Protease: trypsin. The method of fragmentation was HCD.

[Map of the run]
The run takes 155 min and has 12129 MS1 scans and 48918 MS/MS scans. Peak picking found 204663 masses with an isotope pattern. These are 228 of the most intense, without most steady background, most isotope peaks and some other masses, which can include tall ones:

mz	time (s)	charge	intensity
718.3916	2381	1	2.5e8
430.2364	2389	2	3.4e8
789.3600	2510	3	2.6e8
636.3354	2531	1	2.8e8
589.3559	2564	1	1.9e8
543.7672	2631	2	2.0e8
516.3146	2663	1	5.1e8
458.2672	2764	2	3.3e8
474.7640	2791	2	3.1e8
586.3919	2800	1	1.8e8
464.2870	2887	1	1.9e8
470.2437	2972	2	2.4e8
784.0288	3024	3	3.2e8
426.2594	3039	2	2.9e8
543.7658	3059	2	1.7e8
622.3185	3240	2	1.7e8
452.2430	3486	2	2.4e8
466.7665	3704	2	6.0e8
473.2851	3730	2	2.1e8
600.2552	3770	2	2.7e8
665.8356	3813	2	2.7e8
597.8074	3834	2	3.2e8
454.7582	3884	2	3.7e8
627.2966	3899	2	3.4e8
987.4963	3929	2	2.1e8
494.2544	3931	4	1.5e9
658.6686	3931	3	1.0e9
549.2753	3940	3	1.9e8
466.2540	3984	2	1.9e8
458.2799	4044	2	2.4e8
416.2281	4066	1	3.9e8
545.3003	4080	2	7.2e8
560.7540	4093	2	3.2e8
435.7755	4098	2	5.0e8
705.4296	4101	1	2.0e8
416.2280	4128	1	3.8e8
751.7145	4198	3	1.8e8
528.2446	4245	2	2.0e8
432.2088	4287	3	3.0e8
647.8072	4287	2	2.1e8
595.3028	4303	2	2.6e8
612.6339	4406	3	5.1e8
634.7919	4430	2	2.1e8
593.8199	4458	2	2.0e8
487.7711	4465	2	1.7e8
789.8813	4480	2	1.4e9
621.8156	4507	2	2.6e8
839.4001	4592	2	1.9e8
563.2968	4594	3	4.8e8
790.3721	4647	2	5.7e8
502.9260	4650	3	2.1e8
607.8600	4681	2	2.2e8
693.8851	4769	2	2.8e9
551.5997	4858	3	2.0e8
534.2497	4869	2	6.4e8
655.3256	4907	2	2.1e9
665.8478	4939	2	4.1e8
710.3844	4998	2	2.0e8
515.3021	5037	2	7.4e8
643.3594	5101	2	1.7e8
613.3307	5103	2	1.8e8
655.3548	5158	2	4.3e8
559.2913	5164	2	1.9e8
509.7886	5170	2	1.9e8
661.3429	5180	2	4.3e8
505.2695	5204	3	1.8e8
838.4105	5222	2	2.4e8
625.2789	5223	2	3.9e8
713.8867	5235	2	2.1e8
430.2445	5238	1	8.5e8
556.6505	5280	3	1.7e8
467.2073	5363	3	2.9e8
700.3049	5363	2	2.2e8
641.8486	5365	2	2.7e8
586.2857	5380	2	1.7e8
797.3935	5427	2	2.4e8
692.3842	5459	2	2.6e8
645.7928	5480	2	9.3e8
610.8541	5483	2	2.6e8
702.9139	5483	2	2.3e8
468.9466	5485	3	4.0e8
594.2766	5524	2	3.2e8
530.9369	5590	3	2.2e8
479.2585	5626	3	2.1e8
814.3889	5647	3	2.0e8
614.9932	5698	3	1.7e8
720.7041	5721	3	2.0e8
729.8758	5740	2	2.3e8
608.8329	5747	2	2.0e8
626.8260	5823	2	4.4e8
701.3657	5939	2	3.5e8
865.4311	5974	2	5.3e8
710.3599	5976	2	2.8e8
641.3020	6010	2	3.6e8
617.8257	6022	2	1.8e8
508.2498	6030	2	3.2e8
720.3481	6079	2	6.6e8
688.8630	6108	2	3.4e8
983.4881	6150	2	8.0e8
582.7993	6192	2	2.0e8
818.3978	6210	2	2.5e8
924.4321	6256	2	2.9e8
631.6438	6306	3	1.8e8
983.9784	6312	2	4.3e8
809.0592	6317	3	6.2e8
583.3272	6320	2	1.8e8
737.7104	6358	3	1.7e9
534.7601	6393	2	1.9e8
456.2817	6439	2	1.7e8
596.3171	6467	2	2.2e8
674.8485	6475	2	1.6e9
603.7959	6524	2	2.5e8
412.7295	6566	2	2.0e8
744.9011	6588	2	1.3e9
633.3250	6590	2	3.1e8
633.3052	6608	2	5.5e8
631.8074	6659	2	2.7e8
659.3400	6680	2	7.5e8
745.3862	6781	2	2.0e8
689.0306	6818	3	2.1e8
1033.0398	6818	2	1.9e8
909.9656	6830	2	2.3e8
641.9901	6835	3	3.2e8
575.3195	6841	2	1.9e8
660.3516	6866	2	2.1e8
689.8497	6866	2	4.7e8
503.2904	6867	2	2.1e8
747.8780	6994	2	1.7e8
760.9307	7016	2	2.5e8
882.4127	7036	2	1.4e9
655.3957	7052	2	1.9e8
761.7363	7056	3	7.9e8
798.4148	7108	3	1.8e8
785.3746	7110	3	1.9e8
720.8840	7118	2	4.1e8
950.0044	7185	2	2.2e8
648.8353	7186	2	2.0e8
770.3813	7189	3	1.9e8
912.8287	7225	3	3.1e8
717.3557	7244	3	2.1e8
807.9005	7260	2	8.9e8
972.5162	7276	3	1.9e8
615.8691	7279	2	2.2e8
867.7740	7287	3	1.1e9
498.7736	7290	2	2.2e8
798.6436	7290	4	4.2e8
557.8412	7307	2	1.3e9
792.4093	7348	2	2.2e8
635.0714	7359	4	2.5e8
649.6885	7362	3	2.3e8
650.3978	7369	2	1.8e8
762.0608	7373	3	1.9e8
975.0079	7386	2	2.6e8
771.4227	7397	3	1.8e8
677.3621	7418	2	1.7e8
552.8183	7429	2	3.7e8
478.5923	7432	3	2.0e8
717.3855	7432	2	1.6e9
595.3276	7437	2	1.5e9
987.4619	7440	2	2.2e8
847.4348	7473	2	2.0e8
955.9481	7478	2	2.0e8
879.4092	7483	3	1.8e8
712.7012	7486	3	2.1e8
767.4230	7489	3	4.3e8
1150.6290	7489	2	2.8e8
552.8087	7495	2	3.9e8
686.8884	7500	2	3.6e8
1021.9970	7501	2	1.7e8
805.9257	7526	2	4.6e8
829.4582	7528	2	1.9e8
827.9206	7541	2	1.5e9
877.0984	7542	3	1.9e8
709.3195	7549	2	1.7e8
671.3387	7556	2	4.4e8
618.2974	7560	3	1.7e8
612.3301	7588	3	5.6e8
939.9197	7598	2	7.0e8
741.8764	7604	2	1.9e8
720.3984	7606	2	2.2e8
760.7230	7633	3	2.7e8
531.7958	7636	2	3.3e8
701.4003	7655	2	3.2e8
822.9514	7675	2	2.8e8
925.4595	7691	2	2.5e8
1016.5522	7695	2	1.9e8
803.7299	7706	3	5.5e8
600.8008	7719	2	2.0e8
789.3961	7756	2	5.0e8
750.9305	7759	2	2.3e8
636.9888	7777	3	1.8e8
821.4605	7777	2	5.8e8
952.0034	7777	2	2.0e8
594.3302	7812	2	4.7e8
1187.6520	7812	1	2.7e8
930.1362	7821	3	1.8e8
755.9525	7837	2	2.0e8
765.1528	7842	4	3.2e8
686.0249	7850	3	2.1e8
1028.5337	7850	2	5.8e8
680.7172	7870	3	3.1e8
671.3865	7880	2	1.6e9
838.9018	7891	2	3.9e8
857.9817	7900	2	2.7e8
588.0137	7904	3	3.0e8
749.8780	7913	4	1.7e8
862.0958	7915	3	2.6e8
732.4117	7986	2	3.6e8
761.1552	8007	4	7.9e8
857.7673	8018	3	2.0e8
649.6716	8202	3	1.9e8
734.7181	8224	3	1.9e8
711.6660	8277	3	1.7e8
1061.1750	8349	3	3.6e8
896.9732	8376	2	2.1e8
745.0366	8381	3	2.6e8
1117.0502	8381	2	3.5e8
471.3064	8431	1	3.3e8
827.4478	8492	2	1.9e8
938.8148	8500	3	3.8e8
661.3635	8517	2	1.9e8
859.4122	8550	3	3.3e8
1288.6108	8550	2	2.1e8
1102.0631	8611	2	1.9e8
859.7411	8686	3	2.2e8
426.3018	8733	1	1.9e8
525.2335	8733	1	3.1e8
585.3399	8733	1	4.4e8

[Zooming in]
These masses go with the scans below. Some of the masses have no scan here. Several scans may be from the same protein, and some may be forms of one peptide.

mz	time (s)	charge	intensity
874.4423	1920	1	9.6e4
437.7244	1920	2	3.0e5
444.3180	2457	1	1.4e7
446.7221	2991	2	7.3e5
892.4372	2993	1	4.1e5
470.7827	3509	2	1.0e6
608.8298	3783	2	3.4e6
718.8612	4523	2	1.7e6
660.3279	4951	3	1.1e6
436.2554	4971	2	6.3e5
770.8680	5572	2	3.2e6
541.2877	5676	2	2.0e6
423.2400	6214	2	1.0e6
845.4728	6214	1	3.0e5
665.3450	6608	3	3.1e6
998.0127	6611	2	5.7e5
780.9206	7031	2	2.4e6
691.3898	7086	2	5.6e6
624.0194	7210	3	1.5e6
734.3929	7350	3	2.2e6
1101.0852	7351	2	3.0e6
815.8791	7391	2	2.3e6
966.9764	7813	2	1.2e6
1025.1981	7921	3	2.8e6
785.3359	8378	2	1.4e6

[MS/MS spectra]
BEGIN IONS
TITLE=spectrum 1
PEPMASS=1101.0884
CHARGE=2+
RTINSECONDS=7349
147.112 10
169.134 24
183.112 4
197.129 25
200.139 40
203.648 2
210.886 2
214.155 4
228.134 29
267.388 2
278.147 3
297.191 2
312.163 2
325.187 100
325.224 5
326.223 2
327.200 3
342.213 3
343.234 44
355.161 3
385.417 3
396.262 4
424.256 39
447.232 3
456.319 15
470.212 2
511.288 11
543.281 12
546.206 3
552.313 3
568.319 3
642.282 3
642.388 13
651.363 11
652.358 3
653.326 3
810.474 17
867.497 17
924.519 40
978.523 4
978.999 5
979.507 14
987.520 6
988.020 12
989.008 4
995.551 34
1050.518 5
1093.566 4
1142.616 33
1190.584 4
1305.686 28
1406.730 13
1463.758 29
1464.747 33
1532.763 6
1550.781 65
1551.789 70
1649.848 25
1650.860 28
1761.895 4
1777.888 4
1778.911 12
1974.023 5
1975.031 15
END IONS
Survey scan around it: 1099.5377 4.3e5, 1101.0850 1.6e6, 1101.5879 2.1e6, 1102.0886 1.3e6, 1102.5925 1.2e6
Top candidate: NIPVQVSGTYFAGGPAGELPVK [confident, 99%]
Ions assigned: y1 = 147.112; y3 = 343.234; y4 = 456.319; y6 = 642.388; y8 = 810.474; y9 = 867.497; y10 = 924.519; y11 = 995.551; y12 = 1142.616; y13 = 1305.686; y14 = 1406.730; y15 = 1463.758; y16 = 1550.781; y17 = 1649.848; y18 = 1777.888; y20 = 1974.023; y20^2 = 987.520; b2 = 228.134; b3 = 325.187; b4 = 424.256; b5 = 552.313; y3-H2O = 325.224; y11-NH3 = 978.523; y16-H2O = 1532.763; y20-NH3^2 = 978.999; a2 = 200.139; a3 = 297.191; a4 = 396.262; internal-PV-CO = 169.134; internal-PV = 197.129; internal-VQV = 327.200; internal-PAGE = 355.161; internal-PVQVS = 511.288; y20^2 M+1 = 988.020; y16 M+1 = 1551.789; y17 M+1 = 1650.860

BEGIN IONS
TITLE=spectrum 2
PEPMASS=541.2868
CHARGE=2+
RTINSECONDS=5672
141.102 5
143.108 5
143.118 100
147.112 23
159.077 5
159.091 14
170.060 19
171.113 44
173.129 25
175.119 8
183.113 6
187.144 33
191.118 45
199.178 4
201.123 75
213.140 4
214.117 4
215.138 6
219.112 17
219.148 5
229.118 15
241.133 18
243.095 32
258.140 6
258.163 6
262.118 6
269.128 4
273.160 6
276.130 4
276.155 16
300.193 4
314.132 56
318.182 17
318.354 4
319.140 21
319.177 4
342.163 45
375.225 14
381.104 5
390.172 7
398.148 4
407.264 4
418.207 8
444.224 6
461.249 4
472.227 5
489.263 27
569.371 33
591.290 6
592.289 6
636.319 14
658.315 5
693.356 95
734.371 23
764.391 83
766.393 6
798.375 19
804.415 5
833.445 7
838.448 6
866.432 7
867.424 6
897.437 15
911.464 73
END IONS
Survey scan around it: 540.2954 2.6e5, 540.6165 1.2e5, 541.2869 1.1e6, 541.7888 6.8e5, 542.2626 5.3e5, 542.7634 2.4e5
Top candidate: AVFAGFNVEK [confident, 99%]
Ions assigned: y1 = 147.112; y2 = 276.155; y3 = 375.225; y4 = 489.263; y6 = 693.356; y7 = 764.391; y8 = 911.464; b2 = 171.113; b3 = 318.182; y2-H2O = 258.140; a2 = 143.118; internal-FA-CO = 191.118; internal-VE-CO = 201.123; internal-NV = 214.117; internal-FA = 219.112; internal-VE = 229.118; internal-FN = 262.118; internal-GFN = 319.140; internal-GFNV = 418.207

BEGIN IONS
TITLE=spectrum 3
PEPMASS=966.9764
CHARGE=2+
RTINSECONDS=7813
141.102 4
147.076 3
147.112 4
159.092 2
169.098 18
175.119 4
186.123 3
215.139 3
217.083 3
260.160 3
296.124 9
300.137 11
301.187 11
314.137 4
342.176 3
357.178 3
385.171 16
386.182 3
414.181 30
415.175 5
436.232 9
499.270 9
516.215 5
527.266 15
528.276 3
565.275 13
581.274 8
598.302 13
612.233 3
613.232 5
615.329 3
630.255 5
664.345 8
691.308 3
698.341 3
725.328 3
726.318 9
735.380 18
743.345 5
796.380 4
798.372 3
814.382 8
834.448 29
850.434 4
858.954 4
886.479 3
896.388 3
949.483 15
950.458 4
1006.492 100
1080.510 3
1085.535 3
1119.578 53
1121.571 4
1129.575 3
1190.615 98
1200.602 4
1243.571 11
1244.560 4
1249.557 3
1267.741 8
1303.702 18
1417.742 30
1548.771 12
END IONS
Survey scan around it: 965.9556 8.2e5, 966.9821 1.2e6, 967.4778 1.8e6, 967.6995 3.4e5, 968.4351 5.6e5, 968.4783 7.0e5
Top candidate: DTPAMNIAIGDVAVENFR [confident, 99%]
Ions assigned: y1 = 175.119; y3 = 436.232; y4 = 565.275; y5 = 664.345; y6 = 735.380; y7 = 834.448; y8 = 949.483; y9 = 1006.492; y10 = 1119.578; y11 = 1190.615; y12 = 1303.702; y13 = 1417.742; y14 = 1548.771; y16^2 = 858.954; b2 = 217.083; b3 = 314.137; b4 = 385.171; b5 = 516.215; b6 = 630.255; b7 = 743.345; b8 = 814.382; y16-NH3^2 = 850.434; b3-H2O = 296.124; b6-H2O = 612.233; b6-NH3 = 613.232; b7-H2O = 725.328; b7-NH3 = 726.318; b8-H2O = 796.380; a4 = 357.178; internal-PA-CO = 141.102; internal-PA = 169.098; internal-PAM = 300.137; internal-PAMN = 414.181; internal-PAMNI = 527.266; internal-PAMNIA = 598.302

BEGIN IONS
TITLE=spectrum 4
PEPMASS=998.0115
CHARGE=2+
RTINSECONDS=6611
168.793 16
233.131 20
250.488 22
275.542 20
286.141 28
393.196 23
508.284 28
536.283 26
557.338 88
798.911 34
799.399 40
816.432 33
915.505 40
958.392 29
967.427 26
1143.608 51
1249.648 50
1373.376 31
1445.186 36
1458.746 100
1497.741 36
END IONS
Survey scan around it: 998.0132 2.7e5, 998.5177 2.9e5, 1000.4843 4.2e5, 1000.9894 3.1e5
Top candidate: DGILHSEVIDVSGDSPVVR at M+1 [probable, 90%]
Ions assigned: y5 = 557.338; y8 = 816.432; y9 = 915.505; y11 = 1143.608; y14 = 1458.746; b3 = 286.141; b5 = 536.283; y8-NH3 = 799.399

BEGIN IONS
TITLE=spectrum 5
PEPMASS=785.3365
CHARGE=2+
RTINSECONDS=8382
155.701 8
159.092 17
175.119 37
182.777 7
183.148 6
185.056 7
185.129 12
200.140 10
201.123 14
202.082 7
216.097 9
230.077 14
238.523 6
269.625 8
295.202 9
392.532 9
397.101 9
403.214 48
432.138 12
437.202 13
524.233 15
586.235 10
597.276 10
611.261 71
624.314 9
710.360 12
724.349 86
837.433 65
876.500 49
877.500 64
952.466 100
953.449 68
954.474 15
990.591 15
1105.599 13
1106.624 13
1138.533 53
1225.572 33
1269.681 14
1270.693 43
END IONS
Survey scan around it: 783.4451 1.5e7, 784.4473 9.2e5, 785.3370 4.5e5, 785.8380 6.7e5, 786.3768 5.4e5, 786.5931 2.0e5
Top candidate: DNDSWDLLSSMMR [confident, 99%]
Ions assigned: y1 = 175.119; y3 = 437.202; y4 = 524.233; y5 = 611.261; y6 = 724.349; y7 = 837.433; y8 = 952.466; y9 = 1138.533; y10 = 1225.572; b2 = 230.077; b4 = 432.138; a2 = 202.082; internal-LS = 201.123; W immonium = 159.092

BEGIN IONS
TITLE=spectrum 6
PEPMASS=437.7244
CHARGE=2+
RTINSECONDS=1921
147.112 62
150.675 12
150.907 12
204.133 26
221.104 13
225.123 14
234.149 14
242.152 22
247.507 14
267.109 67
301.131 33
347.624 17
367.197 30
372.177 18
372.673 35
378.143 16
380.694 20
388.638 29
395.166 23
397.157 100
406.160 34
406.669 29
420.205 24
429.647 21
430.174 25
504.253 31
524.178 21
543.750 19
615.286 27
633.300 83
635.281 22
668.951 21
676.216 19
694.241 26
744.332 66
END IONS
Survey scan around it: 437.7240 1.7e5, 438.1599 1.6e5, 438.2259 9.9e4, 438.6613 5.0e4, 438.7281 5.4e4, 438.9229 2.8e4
Top candidate: LQEHYGK [confident, 99%]
Ions assigned: y1 = 147.112; y2 = 204.133; y3 = 367.197; y4 = 504.253; y5 = 633.300; b2 = 242.152; y5-H2O = 615.286; y6-NH3 = 744.332; y6-H2O^2 = 372.177; y6-NH3^2 = 372.673; b2-NH3 = 225.123; internal-QEH = 395.166; internal-EHY = 430.174

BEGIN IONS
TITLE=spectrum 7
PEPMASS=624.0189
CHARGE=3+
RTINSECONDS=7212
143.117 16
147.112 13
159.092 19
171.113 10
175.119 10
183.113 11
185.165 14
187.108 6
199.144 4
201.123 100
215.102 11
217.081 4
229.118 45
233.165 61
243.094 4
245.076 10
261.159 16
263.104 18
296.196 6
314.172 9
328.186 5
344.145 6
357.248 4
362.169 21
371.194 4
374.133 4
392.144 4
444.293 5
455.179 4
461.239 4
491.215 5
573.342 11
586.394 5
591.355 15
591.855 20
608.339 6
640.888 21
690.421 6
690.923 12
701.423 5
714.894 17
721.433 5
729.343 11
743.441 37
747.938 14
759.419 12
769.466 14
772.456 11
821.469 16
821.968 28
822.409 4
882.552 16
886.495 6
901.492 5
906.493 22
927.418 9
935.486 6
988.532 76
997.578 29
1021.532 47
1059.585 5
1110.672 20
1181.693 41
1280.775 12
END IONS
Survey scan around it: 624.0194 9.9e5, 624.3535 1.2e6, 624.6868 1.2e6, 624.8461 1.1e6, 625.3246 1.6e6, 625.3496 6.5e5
Top candidate: VEFDVVALDLQQRPLK [confident, 99%]
Ions assigned: y1 = 147.112; y3 = 357.248; y6 = 769.466; y7 = 882.552; y8 = 997.578; y9 = 1110.672; y10 = 1181.693; y10^2 = 591.355; y11 = 1280.775; y11^2 = 640.888; y12^2 = 690.421; y13^2 = 747.938; y14^2 = 821.469; b2 = 229.118; b4 = 491.215; a2 = 201.123; internal-DVV = 314.172; internal-FDV = 362.169; internal-EFD-H2O = 374.133; internal-EFD = 392.144; internal-FDVV = 461.239; y10^2 M+1 = 591.855; y14^2 M+1 = 821.968
Probable second peptide in the scan: FISEADALAALK [z=2] - b2 = 261.159; y6 = 586.394; y7 = 701.423; y8 = 772.456; y9 = 901.492; y10 = 988.532

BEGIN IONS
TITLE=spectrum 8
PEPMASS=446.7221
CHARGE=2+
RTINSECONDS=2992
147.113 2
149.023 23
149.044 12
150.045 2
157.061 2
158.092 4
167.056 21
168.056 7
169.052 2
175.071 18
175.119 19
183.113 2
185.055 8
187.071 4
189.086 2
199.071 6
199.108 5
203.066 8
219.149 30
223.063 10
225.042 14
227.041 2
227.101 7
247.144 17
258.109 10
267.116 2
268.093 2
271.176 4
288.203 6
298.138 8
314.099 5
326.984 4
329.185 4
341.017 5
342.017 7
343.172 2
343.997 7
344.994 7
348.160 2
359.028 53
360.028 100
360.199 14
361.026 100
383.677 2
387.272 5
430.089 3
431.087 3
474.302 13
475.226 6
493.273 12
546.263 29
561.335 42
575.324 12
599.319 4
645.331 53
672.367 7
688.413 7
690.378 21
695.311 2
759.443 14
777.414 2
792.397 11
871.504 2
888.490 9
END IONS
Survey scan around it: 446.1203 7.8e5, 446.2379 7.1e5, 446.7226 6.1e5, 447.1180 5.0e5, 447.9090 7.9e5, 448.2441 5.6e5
Top candidate: DSESSVLR [confident, 99%]
Ions assigned: y1 = 175.119; y2 = 288.203; y3 = 387.272; y4 = 474.302; y5 = 561.335; y6 = 690.378; y7 = 777.414; b2 = 203.066; y1-NH3 = 158.092; y2-NH3 = 271.176; y6-H2O = 672.367; b2-H2O = 185.055; b3-H2O = 314.099; a2 = 175.071
Probable second peptide in the scan: VFVADNAR [z=2] - b2 = 247.144; y3 = 360.199; y4 = 475.226; y5 = 546.263; y6 = 645.331; y7 = 792.397

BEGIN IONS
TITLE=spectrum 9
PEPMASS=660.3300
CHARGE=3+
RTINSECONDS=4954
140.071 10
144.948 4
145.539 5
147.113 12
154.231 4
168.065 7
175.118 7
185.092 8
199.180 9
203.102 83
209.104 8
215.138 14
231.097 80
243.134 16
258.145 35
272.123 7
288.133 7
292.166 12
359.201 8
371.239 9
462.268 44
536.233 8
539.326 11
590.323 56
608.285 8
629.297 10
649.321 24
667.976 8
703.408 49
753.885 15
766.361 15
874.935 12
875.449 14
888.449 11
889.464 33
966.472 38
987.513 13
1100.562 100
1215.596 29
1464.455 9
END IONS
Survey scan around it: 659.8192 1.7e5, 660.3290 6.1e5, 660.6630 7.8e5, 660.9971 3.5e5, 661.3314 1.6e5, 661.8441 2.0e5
Top candidate: TEIEYKDPNGEIQSLSR [confident, 99%]
Ions assigned: y1 = 175.118; y4 = 462.268; y5 = 590.323; y6 = 703.408; y8 = 889.464; y10 = 1100.562; y11 = 1215.596; y13^2 = 753.885; y15^2 = 874.935; b2 = 231.097; a2 = 203.102; internal-EI-CO = 215.138; internal-EI = 243.134; internal-YK = 292.166; internal-EYKD = 536.233

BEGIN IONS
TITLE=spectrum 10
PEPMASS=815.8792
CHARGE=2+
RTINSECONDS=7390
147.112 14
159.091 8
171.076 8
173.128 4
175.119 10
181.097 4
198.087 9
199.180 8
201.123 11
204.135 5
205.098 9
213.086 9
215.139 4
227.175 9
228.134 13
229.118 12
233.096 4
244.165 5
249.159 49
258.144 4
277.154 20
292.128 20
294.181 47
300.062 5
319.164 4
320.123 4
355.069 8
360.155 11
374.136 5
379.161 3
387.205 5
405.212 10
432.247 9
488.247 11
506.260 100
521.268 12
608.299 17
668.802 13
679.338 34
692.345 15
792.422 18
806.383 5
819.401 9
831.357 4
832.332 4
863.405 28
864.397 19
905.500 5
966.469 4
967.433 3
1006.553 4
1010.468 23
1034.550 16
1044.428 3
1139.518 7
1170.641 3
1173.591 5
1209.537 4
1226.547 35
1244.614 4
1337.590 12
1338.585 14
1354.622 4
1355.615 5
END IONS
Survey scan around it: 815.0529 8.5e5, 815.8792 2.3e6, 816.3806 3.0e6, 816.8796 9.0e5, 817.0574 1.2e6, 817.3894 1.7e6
Top candidate: IYQSEFGNWPDFK [confident, 99%]
Ions assigned: y1 = 147.112; y2 = 294.181; y4 = 506.260; y5 = 692.345; y6 = 806.383; y7 = 863.405; y8 = 1010.468; y9 = 1139.518; y10 = 1226.547; y11 = 1354.622; b2 = 277.154; b3 = 405.212; b11 = 1337.590; y4-H2O = 488.247; y10-NH3 = 1209.537; y11-H2O^2 = 668.802; b3-H2O = 387.205; a2 = 249.159; internal-FG = 205.098; internal-PD = 213.086; internal-YQ = 292.128; internal-PDF = 360.155; internal-YQS = 379.161; W immonium = 159.091; b11 M+1 = 1338.585; y11 M+1 = 1355.615

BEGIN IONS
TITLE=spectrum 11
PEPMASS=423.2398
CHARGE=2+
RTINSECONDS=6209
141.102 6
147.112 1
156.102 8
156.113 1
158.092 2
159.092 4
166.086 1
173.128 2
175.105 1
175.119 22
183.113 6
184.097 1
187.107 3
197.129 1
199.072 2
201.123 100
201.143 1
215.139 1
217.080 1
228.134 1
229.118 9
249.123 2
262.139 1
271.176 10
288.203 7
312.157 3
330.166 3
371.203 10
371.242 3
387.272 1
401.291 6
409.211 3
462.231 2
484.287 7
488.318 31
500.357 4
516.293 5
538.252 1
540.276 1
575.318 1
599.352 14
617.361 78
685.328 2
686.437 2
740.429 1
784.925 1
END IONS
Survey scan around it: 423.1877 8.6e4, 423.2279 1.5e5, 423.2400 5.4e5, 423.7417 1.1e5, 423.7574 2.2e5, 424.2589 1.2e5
Top candidate: DIESILR [confident, 99%]
Ions assigned: y1 = 175.119; y2 = 288.203; y3 = 401.291; y4 = 488.318; y5 = 617.361; b2 = 229.118; y1-NH3 = 158.092; y2-NH3 = 271.176; y5-H2O = 599.352; a2 = 201.123; a3 = 330.166; internal-ES-H2O = 199.072; internal-ES = 217.080
Probable second peptide in the scan: RVDLVFEFDK [z=3] - y1 = 147.112; y2 = 262.139; b3 = 371.203; y3 = 409.211; b4 = 484.287; y4 = 538.252

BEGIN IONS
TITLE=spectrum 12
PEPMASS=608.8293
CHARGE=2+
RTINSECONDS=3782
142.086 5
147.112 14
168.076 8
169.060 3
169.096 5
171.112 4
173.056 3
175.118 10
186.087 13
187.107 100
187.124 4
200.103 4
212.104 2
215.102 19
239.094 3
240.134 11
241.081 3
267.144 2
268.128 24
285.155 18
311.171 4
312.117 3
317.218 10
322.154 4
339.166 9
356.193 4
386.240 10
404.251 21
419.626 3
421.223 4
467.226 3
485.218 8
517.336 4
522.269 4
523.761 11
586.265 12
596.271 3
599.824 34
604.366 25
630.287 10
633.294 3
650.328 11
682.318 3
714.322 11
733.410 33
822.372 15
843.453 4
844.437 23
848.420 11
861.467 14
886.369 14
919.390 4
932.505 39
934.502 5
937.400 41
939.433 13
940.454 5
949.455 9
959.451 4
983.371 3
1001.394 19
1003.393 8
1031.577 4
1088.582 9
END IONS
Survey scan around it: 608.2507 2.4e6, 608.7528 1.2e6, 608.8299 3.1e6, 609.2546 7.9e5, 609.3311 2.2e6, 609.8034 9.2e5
Top candidate: QGVAQESISGIK [confident, 99%]
Ions assigned: y1 = 147.112; y3 = 317.218; y4 = 404.251; y5 = 517.336; y6 = 604.366; y7 = 733.410; y8 = 861.467; y9 = 932.505; y10 = 1031.577; y11 = 1088.582; b2 = 186.087; b3 = 285.155; b4 = 356.193; y4-H2O = 386.240; y8-H2O = 843.453; y8-NH3 = 844.437; b2-H2O = 168.076; b2-NH3 = 169.060; b3-H2O = 267.144; b3-NH3 = 268.128; b4-NH3 = 339.166; b5-NH3 = 467.226; b6-NH3 = 596.271; b7-H2O = 682.318; prec-H2O^2 = 599.824; internal-VA = 171.112; internal-AQ = 200.103
Probable second peptide in the scan: DVDGDQTYM[Oxidation]R [z=2] - y1 = 175.118; b2 = 215.102; y2 = 322.154; y3 = 485.218; y4 = 586.265; y5 = 714.322; y7 = 886.369; y8 = 1001.394

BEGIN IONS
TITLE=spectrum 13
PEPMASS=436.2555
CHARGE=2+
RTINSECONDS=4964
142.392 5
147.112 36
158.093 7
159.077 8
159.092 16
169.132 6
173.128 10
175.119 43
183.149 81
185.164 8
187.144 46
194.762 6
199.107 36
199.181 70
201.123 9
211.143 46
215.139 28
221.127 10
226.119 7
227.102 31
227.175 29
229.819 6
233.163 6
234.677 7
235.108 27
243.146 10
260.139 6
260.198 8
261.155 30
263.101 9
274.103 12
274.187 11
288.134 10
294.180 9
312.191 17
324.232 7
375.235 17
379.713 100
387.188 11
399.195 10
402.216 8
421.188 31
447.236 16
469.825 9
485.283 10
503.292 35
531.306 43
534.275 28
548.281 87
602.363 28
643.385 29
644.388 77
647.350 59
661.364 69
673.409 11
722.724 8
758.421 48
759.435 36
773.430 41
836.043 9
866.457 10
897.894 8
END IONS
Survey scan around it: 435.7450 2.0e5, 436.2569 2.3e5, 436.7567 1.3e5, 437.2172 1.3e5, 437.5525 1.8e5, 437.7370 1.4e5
Top candidate: LPLTWNK [confident, 99%]
Ions assigned: y1 = 147.112; y2 = 261.155; y3 = 447.236; y4 = 548.281; y5 = 661.364; y6 = 758.421; y6^2 = 379.713; b2 = 211.143; b3 = 324.232; y2-H2O = 243.146; a2 = 183.149; internal-PLT-H2O = 294.180; internal-PLT = 312.191; W immonium = 159.092

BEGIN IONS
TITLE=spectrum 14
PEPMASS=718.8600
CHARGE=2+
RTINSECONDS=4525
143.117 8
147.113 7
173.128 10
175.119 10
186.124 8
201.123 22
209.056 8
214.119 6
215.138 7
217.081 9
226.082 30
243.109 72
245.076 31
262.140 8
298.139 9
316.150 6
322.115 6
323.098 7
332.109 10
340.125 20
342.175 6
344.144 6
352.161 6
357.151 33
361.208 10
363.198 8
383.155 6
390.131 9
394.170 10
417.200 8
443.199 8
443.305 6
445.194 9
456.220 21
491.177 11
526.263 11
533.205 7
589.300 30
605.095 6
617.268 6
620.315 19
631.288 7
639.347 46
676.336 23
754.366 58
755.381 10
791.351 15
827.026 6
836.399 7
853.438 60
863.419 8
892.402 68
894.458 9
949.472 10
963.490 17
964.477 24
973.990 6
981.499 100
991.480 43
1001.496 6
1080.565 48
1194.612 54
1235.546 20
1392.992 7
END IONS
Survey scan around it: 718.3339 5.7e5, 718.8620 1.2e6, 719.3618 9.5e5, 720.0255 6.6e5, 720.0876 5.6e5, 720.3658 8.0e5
Top candidate: NQNVQVDLYTSR [confident, 99%]
Ions assigned: y1 = 175.119; y3 = 363.198; y4 = 526.263; y5 = 639.347; y6 = 754.366; y7 = 853.438; y8 = 981.499; y9 = 1080.565; y10 = 1194.612; b2 = 243.109; b3 = 357.151; b4 = 456.220; y8-H2O = 963.490; y8-NH3 = 964.477; y10-NH3^2 = 589.300; b2-NH3 = 226.082; b3-NH3 = 340.125; internal-NV-CO = 186.124; internal-NV = 214.119; internal-QNV = 342.175
Probable second peptide in the scan: LSDEVTDSPMVDK [z=2] - y1 = 147.113; b2 = 201.123; y2 = 262.140; b3 = 316.150; y3 = 361.208; b4 = 445.194; y6 = 676.336; y8 = 892.402; y9 = 991.480; y11 = 1235.546

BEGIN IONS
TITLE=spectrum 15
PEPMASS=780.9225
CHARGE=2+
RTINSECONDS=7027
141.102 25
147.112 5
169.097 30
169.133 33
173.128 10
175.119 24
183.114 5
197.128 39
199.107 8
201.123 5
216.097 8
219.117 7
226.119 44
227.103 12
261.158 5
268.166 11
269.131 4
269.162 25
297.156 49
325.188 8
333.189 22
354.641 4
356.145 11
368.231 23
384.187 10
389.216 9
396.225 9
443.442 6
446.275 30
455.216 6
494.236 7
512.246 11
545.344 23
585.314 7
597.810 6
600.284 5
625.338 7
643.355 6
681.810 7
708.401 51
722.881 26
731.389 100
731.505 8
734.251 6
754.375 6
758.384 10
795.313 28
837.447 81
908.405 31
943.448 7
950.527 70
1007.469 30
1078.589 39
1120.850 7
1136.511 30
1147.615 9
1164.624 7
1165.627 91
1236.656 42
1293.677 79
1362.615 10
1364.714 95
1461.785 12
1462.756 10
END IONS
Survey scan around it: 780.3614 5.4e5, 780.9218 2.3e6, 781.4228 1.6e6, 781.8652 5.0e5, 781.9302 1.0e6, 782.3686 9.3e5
Top candidate: VPAGASQLEYVLSAR [confident, 99%]
Ions assigned: y1 = 175.119; y3 = 333.189; y4 = 446.275; y5 = 545.344; y6 = 708.401; y7 = 837.447; y8 = 950.527; y9 = 1078.589; y10 = 1165.627; y11 = 1236.656; y12 = 1293.677; y13 = 1364.714; y14 = 1461.785; y14^2 = 731.389; b2 = 197.128; b3 = 268.166; b4 = 325.188; b5 = 396.225; y10-H2O = 1147.615; y14-NH3^2 = 722.881; a2 = 169.133; a5 = 368.231; internal-PA-CO = 141.102; internal-PA = 169.097; internal-SQ = 216.097; internal-PAG = 226.119; internal-PAGA = 297.156; internal-PAGAS = 384.187; internal-PAGASQ = 512.246
Probable second peptide in the scan: SLPEEVLMC[Carbamidomethyl]DVDR [z=2] - b2 = 201.123; y3 = 389.216; y6 = 795.313; y8 = 1007.469; y9 = 1136.511

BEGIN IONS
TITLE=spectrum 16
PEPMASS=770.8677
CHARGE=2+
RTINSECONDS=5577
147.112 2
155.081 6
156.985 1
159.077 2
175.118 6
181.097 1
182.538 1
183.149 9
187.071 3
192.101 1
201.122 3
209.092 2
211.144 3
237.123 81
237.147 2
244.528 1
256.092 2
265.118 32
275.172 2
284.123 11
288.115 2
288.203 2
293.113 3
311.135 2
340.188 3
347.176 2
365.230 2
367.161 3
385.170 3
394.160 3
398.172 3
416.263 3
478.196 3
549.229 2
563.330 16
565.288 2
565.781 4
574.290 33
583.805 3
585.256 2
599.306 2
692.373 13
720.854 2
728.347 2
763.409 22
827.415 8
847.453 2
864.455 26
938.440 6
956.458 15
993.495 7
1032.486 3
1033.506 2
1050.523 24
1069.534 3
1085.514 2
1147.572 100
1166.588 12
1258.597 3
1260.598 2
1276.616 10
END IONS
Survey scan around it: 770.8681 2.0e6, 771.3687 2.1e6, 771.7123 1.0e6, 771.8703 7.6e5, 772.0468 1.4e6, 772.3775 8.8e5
Top candidate: TYEPGETAEFQLR [confident, 99%]
Ions assigned: y1 = 175.118; y2 = 288.203; y3 = 416.263; y4 = 563.330; y5 = 692.373; y6 = 763.409; y7 = 864.455; y8 = 993.495; y9 = 1050.523; y10 = 1147.572; y10^2 = 574.290; y11 = 1276.616; b2 = 265.118; b3 = 394.160; y10-H2O^2 = 565.288; y10-NH3^2 = 565.781; y11-H2O = 1258.597; a2 = 237.123; internal-PG = 155.081; internal-GE-CO = 159.077; internal-GE = 187.071; internal-EPG = 284.123; internal-YE = 293.113; internal-PGET = 385.170
Probable second peptide in the scan: MSKVEADLNGTPIEVETTSYK [z=3] - y1 = 147.112; b3 = 347.176; y5 = 599.306; y6 = 728.347; y7 = 827.415; y8 = 956.458; y9 = 1069.534; y10 = 1166.588

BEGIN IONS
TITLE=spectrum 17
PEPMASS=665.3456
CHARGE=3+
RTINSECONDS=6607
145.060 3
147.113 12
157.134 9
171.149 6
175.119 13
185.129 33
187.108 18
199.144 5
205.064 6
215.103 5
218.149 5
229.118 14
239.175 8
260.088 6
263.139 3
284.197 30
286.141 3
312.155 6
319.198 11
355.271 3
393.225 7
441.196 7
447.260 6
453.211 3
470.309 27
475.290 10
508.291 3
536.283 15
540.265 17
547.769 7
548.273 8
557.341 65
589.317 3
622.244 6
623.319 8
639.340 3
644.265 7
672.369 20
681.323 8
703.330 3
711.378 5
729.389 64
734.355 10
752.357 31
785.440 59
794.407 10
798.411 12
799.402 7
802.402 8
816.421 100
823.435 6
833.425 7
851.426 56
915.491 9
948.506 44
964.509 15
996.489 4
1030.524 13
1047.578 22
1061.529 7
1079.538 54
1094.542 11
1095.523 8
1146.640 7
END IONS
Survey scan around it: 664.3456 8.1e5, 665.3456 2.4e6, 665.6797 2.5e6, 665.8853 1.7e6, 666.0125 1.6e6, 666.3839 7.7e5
Top candidate: DGILHSEVIDVSGDSPVVR [confident, 98%]
Ions assigned: y1 = 175.119; y4 = 470.309; y5 = 557.341; y6 = 672.369; y7 = 729.389; y8 = 816.421; y9 = 915.491; y10 = 1030.524; y15^2 = 798.411; b3 = 286.141; b5 = 536.283; b6 = 623.319; b7 = 752.357; b8 = 851.426; b9 = 964.509; b10 = 1079.538; y7-H2O = 711.378; y8-NH3 = 799.402; b10-H2O = 1061.529; a2 = 145.060; a5 = 508.291; a8 = 823.435; internal-VV-CO = 171.149; internal-VS = 187.108; internal-VV = 199.144; internal-DV = 215.103; internal-EV = 229.118; internal-SGD = 260.088; internal-HSEV = 453.211
Probable second peptide in the scan: LAVVYPVDEVVK [z=2] - y1 = 147.113; b2 = 185.129; b3 = 284.197; y5 = 589.317; y7 = 785.440; y8 = 948.506; y9 = 1047.578; y10 = 1146.640

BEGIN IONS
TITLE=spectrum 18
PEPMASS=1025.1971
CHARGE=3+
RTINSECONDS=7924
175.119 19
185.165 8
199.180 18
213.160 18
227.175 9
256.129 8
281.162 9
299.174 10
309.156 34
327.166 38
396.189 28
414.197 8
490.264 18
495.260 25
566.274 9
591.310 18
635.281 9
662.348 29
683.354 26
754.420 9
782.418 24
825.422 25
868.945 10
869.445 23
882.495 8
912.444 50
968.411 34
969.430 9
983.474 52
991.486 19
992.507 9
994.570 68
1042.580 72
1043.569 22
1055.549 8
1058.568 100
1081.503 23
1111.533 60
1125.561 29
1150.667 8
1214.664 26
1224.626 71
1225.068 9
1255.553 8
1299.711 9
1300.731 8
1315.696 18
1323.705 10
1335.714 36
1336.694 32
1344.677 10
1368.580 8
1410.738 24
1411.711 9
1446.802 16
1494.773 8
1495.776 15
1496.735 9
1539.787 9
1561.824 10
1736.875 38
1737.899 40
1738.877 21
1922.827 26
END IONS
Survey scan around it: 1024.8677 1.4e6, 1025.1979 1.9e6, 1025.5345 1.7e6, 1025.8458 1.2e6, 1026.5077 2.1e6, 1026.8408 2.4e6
Top candidate: APQTWVVVEDPIPTGASVIQASYATSVER at M+2 [confident, 99%]
Ions assigned: y1 = 175.119; y4 = 490.264; y5 = 591.310; y6 = 662.348; y7 = 825.422; y8 = 912.444; y9 = 983.474; y10 = 1111.533; y11 = 1224.626; y12 = 1323.705; y13 = 1410.738; y17 = 1736.875; y17^2 = 868.945; b6 = 683.354; b7 = 782.418; b10 = 1125.561; b12 = 1335.714; b5-H2O = 566.274; b9-H2O = 992.507; internal-PTG = 256.129; internal-PQT-H2O = 309.156; internal-PQT = 327.166; internal-PTGAS = 414.197; y17^2 M+1 = 869.445

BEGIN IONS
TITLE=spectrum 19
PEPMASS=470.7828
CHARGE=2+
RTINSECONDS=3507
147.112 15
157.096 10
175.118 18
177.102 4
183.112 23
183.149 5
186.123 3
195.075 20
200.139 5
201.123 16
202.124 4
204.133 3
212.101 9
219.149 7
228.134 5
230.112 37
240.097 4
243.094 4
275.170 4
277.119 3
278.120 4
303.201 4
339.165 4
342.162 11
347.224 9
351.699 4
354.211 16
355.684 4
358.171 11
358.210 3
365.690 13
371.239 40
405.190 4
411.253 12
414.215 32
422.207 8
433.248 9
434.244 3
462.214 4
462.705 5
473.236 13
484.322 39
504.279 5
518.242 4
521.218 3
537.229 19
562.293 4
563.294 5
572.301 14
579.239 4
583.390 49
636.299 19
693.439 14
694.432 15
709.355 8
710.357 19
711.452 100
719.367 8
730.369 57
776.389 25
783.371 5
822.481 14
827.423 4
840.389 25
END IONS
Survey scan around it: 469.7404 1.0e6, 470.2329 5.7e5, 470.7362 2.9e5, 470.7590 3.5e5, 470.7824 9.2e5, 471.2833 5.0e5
Top candidate: TQQVLPVR [confident, 99%]
Ions assigned: y1 = 175.118; y3 = 371.239; y4 = 484.322; y5 = 583.390; y6 = 711.452; b2 = 230.112; b3 = 358.171; y3-NH3 = 354.211; y7-NH3 = 822.481; b2-H2O = 212.101; internal-QV-CO = 200.139; internal-QV = 228.134

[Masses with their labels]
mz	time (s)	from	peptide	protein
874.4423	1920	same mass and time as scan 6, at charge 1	LQEHYGK	Putative lipoprotein (Q6MR05)
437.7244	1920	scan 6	LQEHYGK	Putative lipoprotein (Q6MR05)
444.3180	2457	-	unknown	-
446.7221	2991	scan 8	DSESSVLR	Putative lipoprotein (Q6MR05)
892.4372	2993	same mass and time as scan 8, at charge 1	DSESSVLR	Putative lipoprotein (Q6MR05)
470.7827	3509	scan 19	TQQVLPVR	Putative lipoprotein (Q6MR05)
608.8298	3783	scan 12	QGVAQESISGIK	Putative lipoprotein (Q6MR05)
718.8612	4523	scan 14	NQNVQVDLYTSR	Putative lipoprotein (Q6MR05)
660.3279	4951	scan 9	TEIEYKDPNGEIQSLSR	Putative lipoprotein (Q6MR05)
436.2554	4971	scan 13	LPLTWNK	Putative lipoprotein (Q6MR05)
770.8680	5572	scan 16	TYEPGETAEFQLR	Putative lipoprotein (Q6MR05)
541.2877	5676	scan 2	AVFAGFNVEK	Putative lipoprotein (Q6MR05)
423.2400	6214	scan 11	DIESILR	Putative lipoprotein (Q6MR05)
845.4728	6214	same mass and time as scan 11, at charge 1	DIESILR	Putative lipoprotein (Q6MR05)
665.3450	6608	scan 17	DGILHSEVIDVSGDSPVVR	Putative lipoprotein (Q6MR05)
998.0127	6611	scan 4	DGILHSEVIDVSGDSPVVR at M+1	Putative lipoprotein (Q6MR05)
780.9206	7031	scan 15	VPAGASQLEYVLSAR	Putative lipoprotein (Q6MR05)
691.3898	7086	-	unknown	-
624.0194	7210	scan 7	VEFDVVALDLQQRPLK	Putative lipoprotein (Q6MR05)
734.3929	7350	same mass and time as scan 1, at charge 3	NIPVQVSGTYFAGGPAGELPVK	Putative lipoprotein (Q6MR05)
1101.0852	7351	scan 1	NIPVQVSGTYFAGGPAGELPVK	Putative lipoprotein (Q6MR05)
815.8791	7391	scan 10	IYQSEFGNWPDFK	Putative lipoprotein (Q6MR05)
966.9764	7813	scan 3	DTPAMNIAIGDVAVENFR	Putative lipoprotein (Q6MR05)
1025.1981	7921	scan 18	APQTWVVVEDPIPTGASVIQASYATSVER at M+2	Putative lipoprotein (Q6MR05)
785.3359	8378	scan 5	DNDSWDLLSSMMR	Putative lipoprotein (Q6MR05)

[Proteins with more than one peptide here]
- Scans 1, 2, 3, 4, 5, 6, 7, 8, 9, 10, 11, 12, 13, 14, 15, 16, 17, 18 and 19: 18 peptides of Putative lipoprotein (Bd0296, Q6MR05). These scans cover residues 638-644, 671-688, 708-729, 785-796, 806-822, 847-874, 971-983, 998-1016, 1120-1132, 1296-1310, 1323-1330, 1334-1346, 1542-1548, 1574-1581, 1628-1634, 1698-1707 and 1736-1764 of its 1822 residues.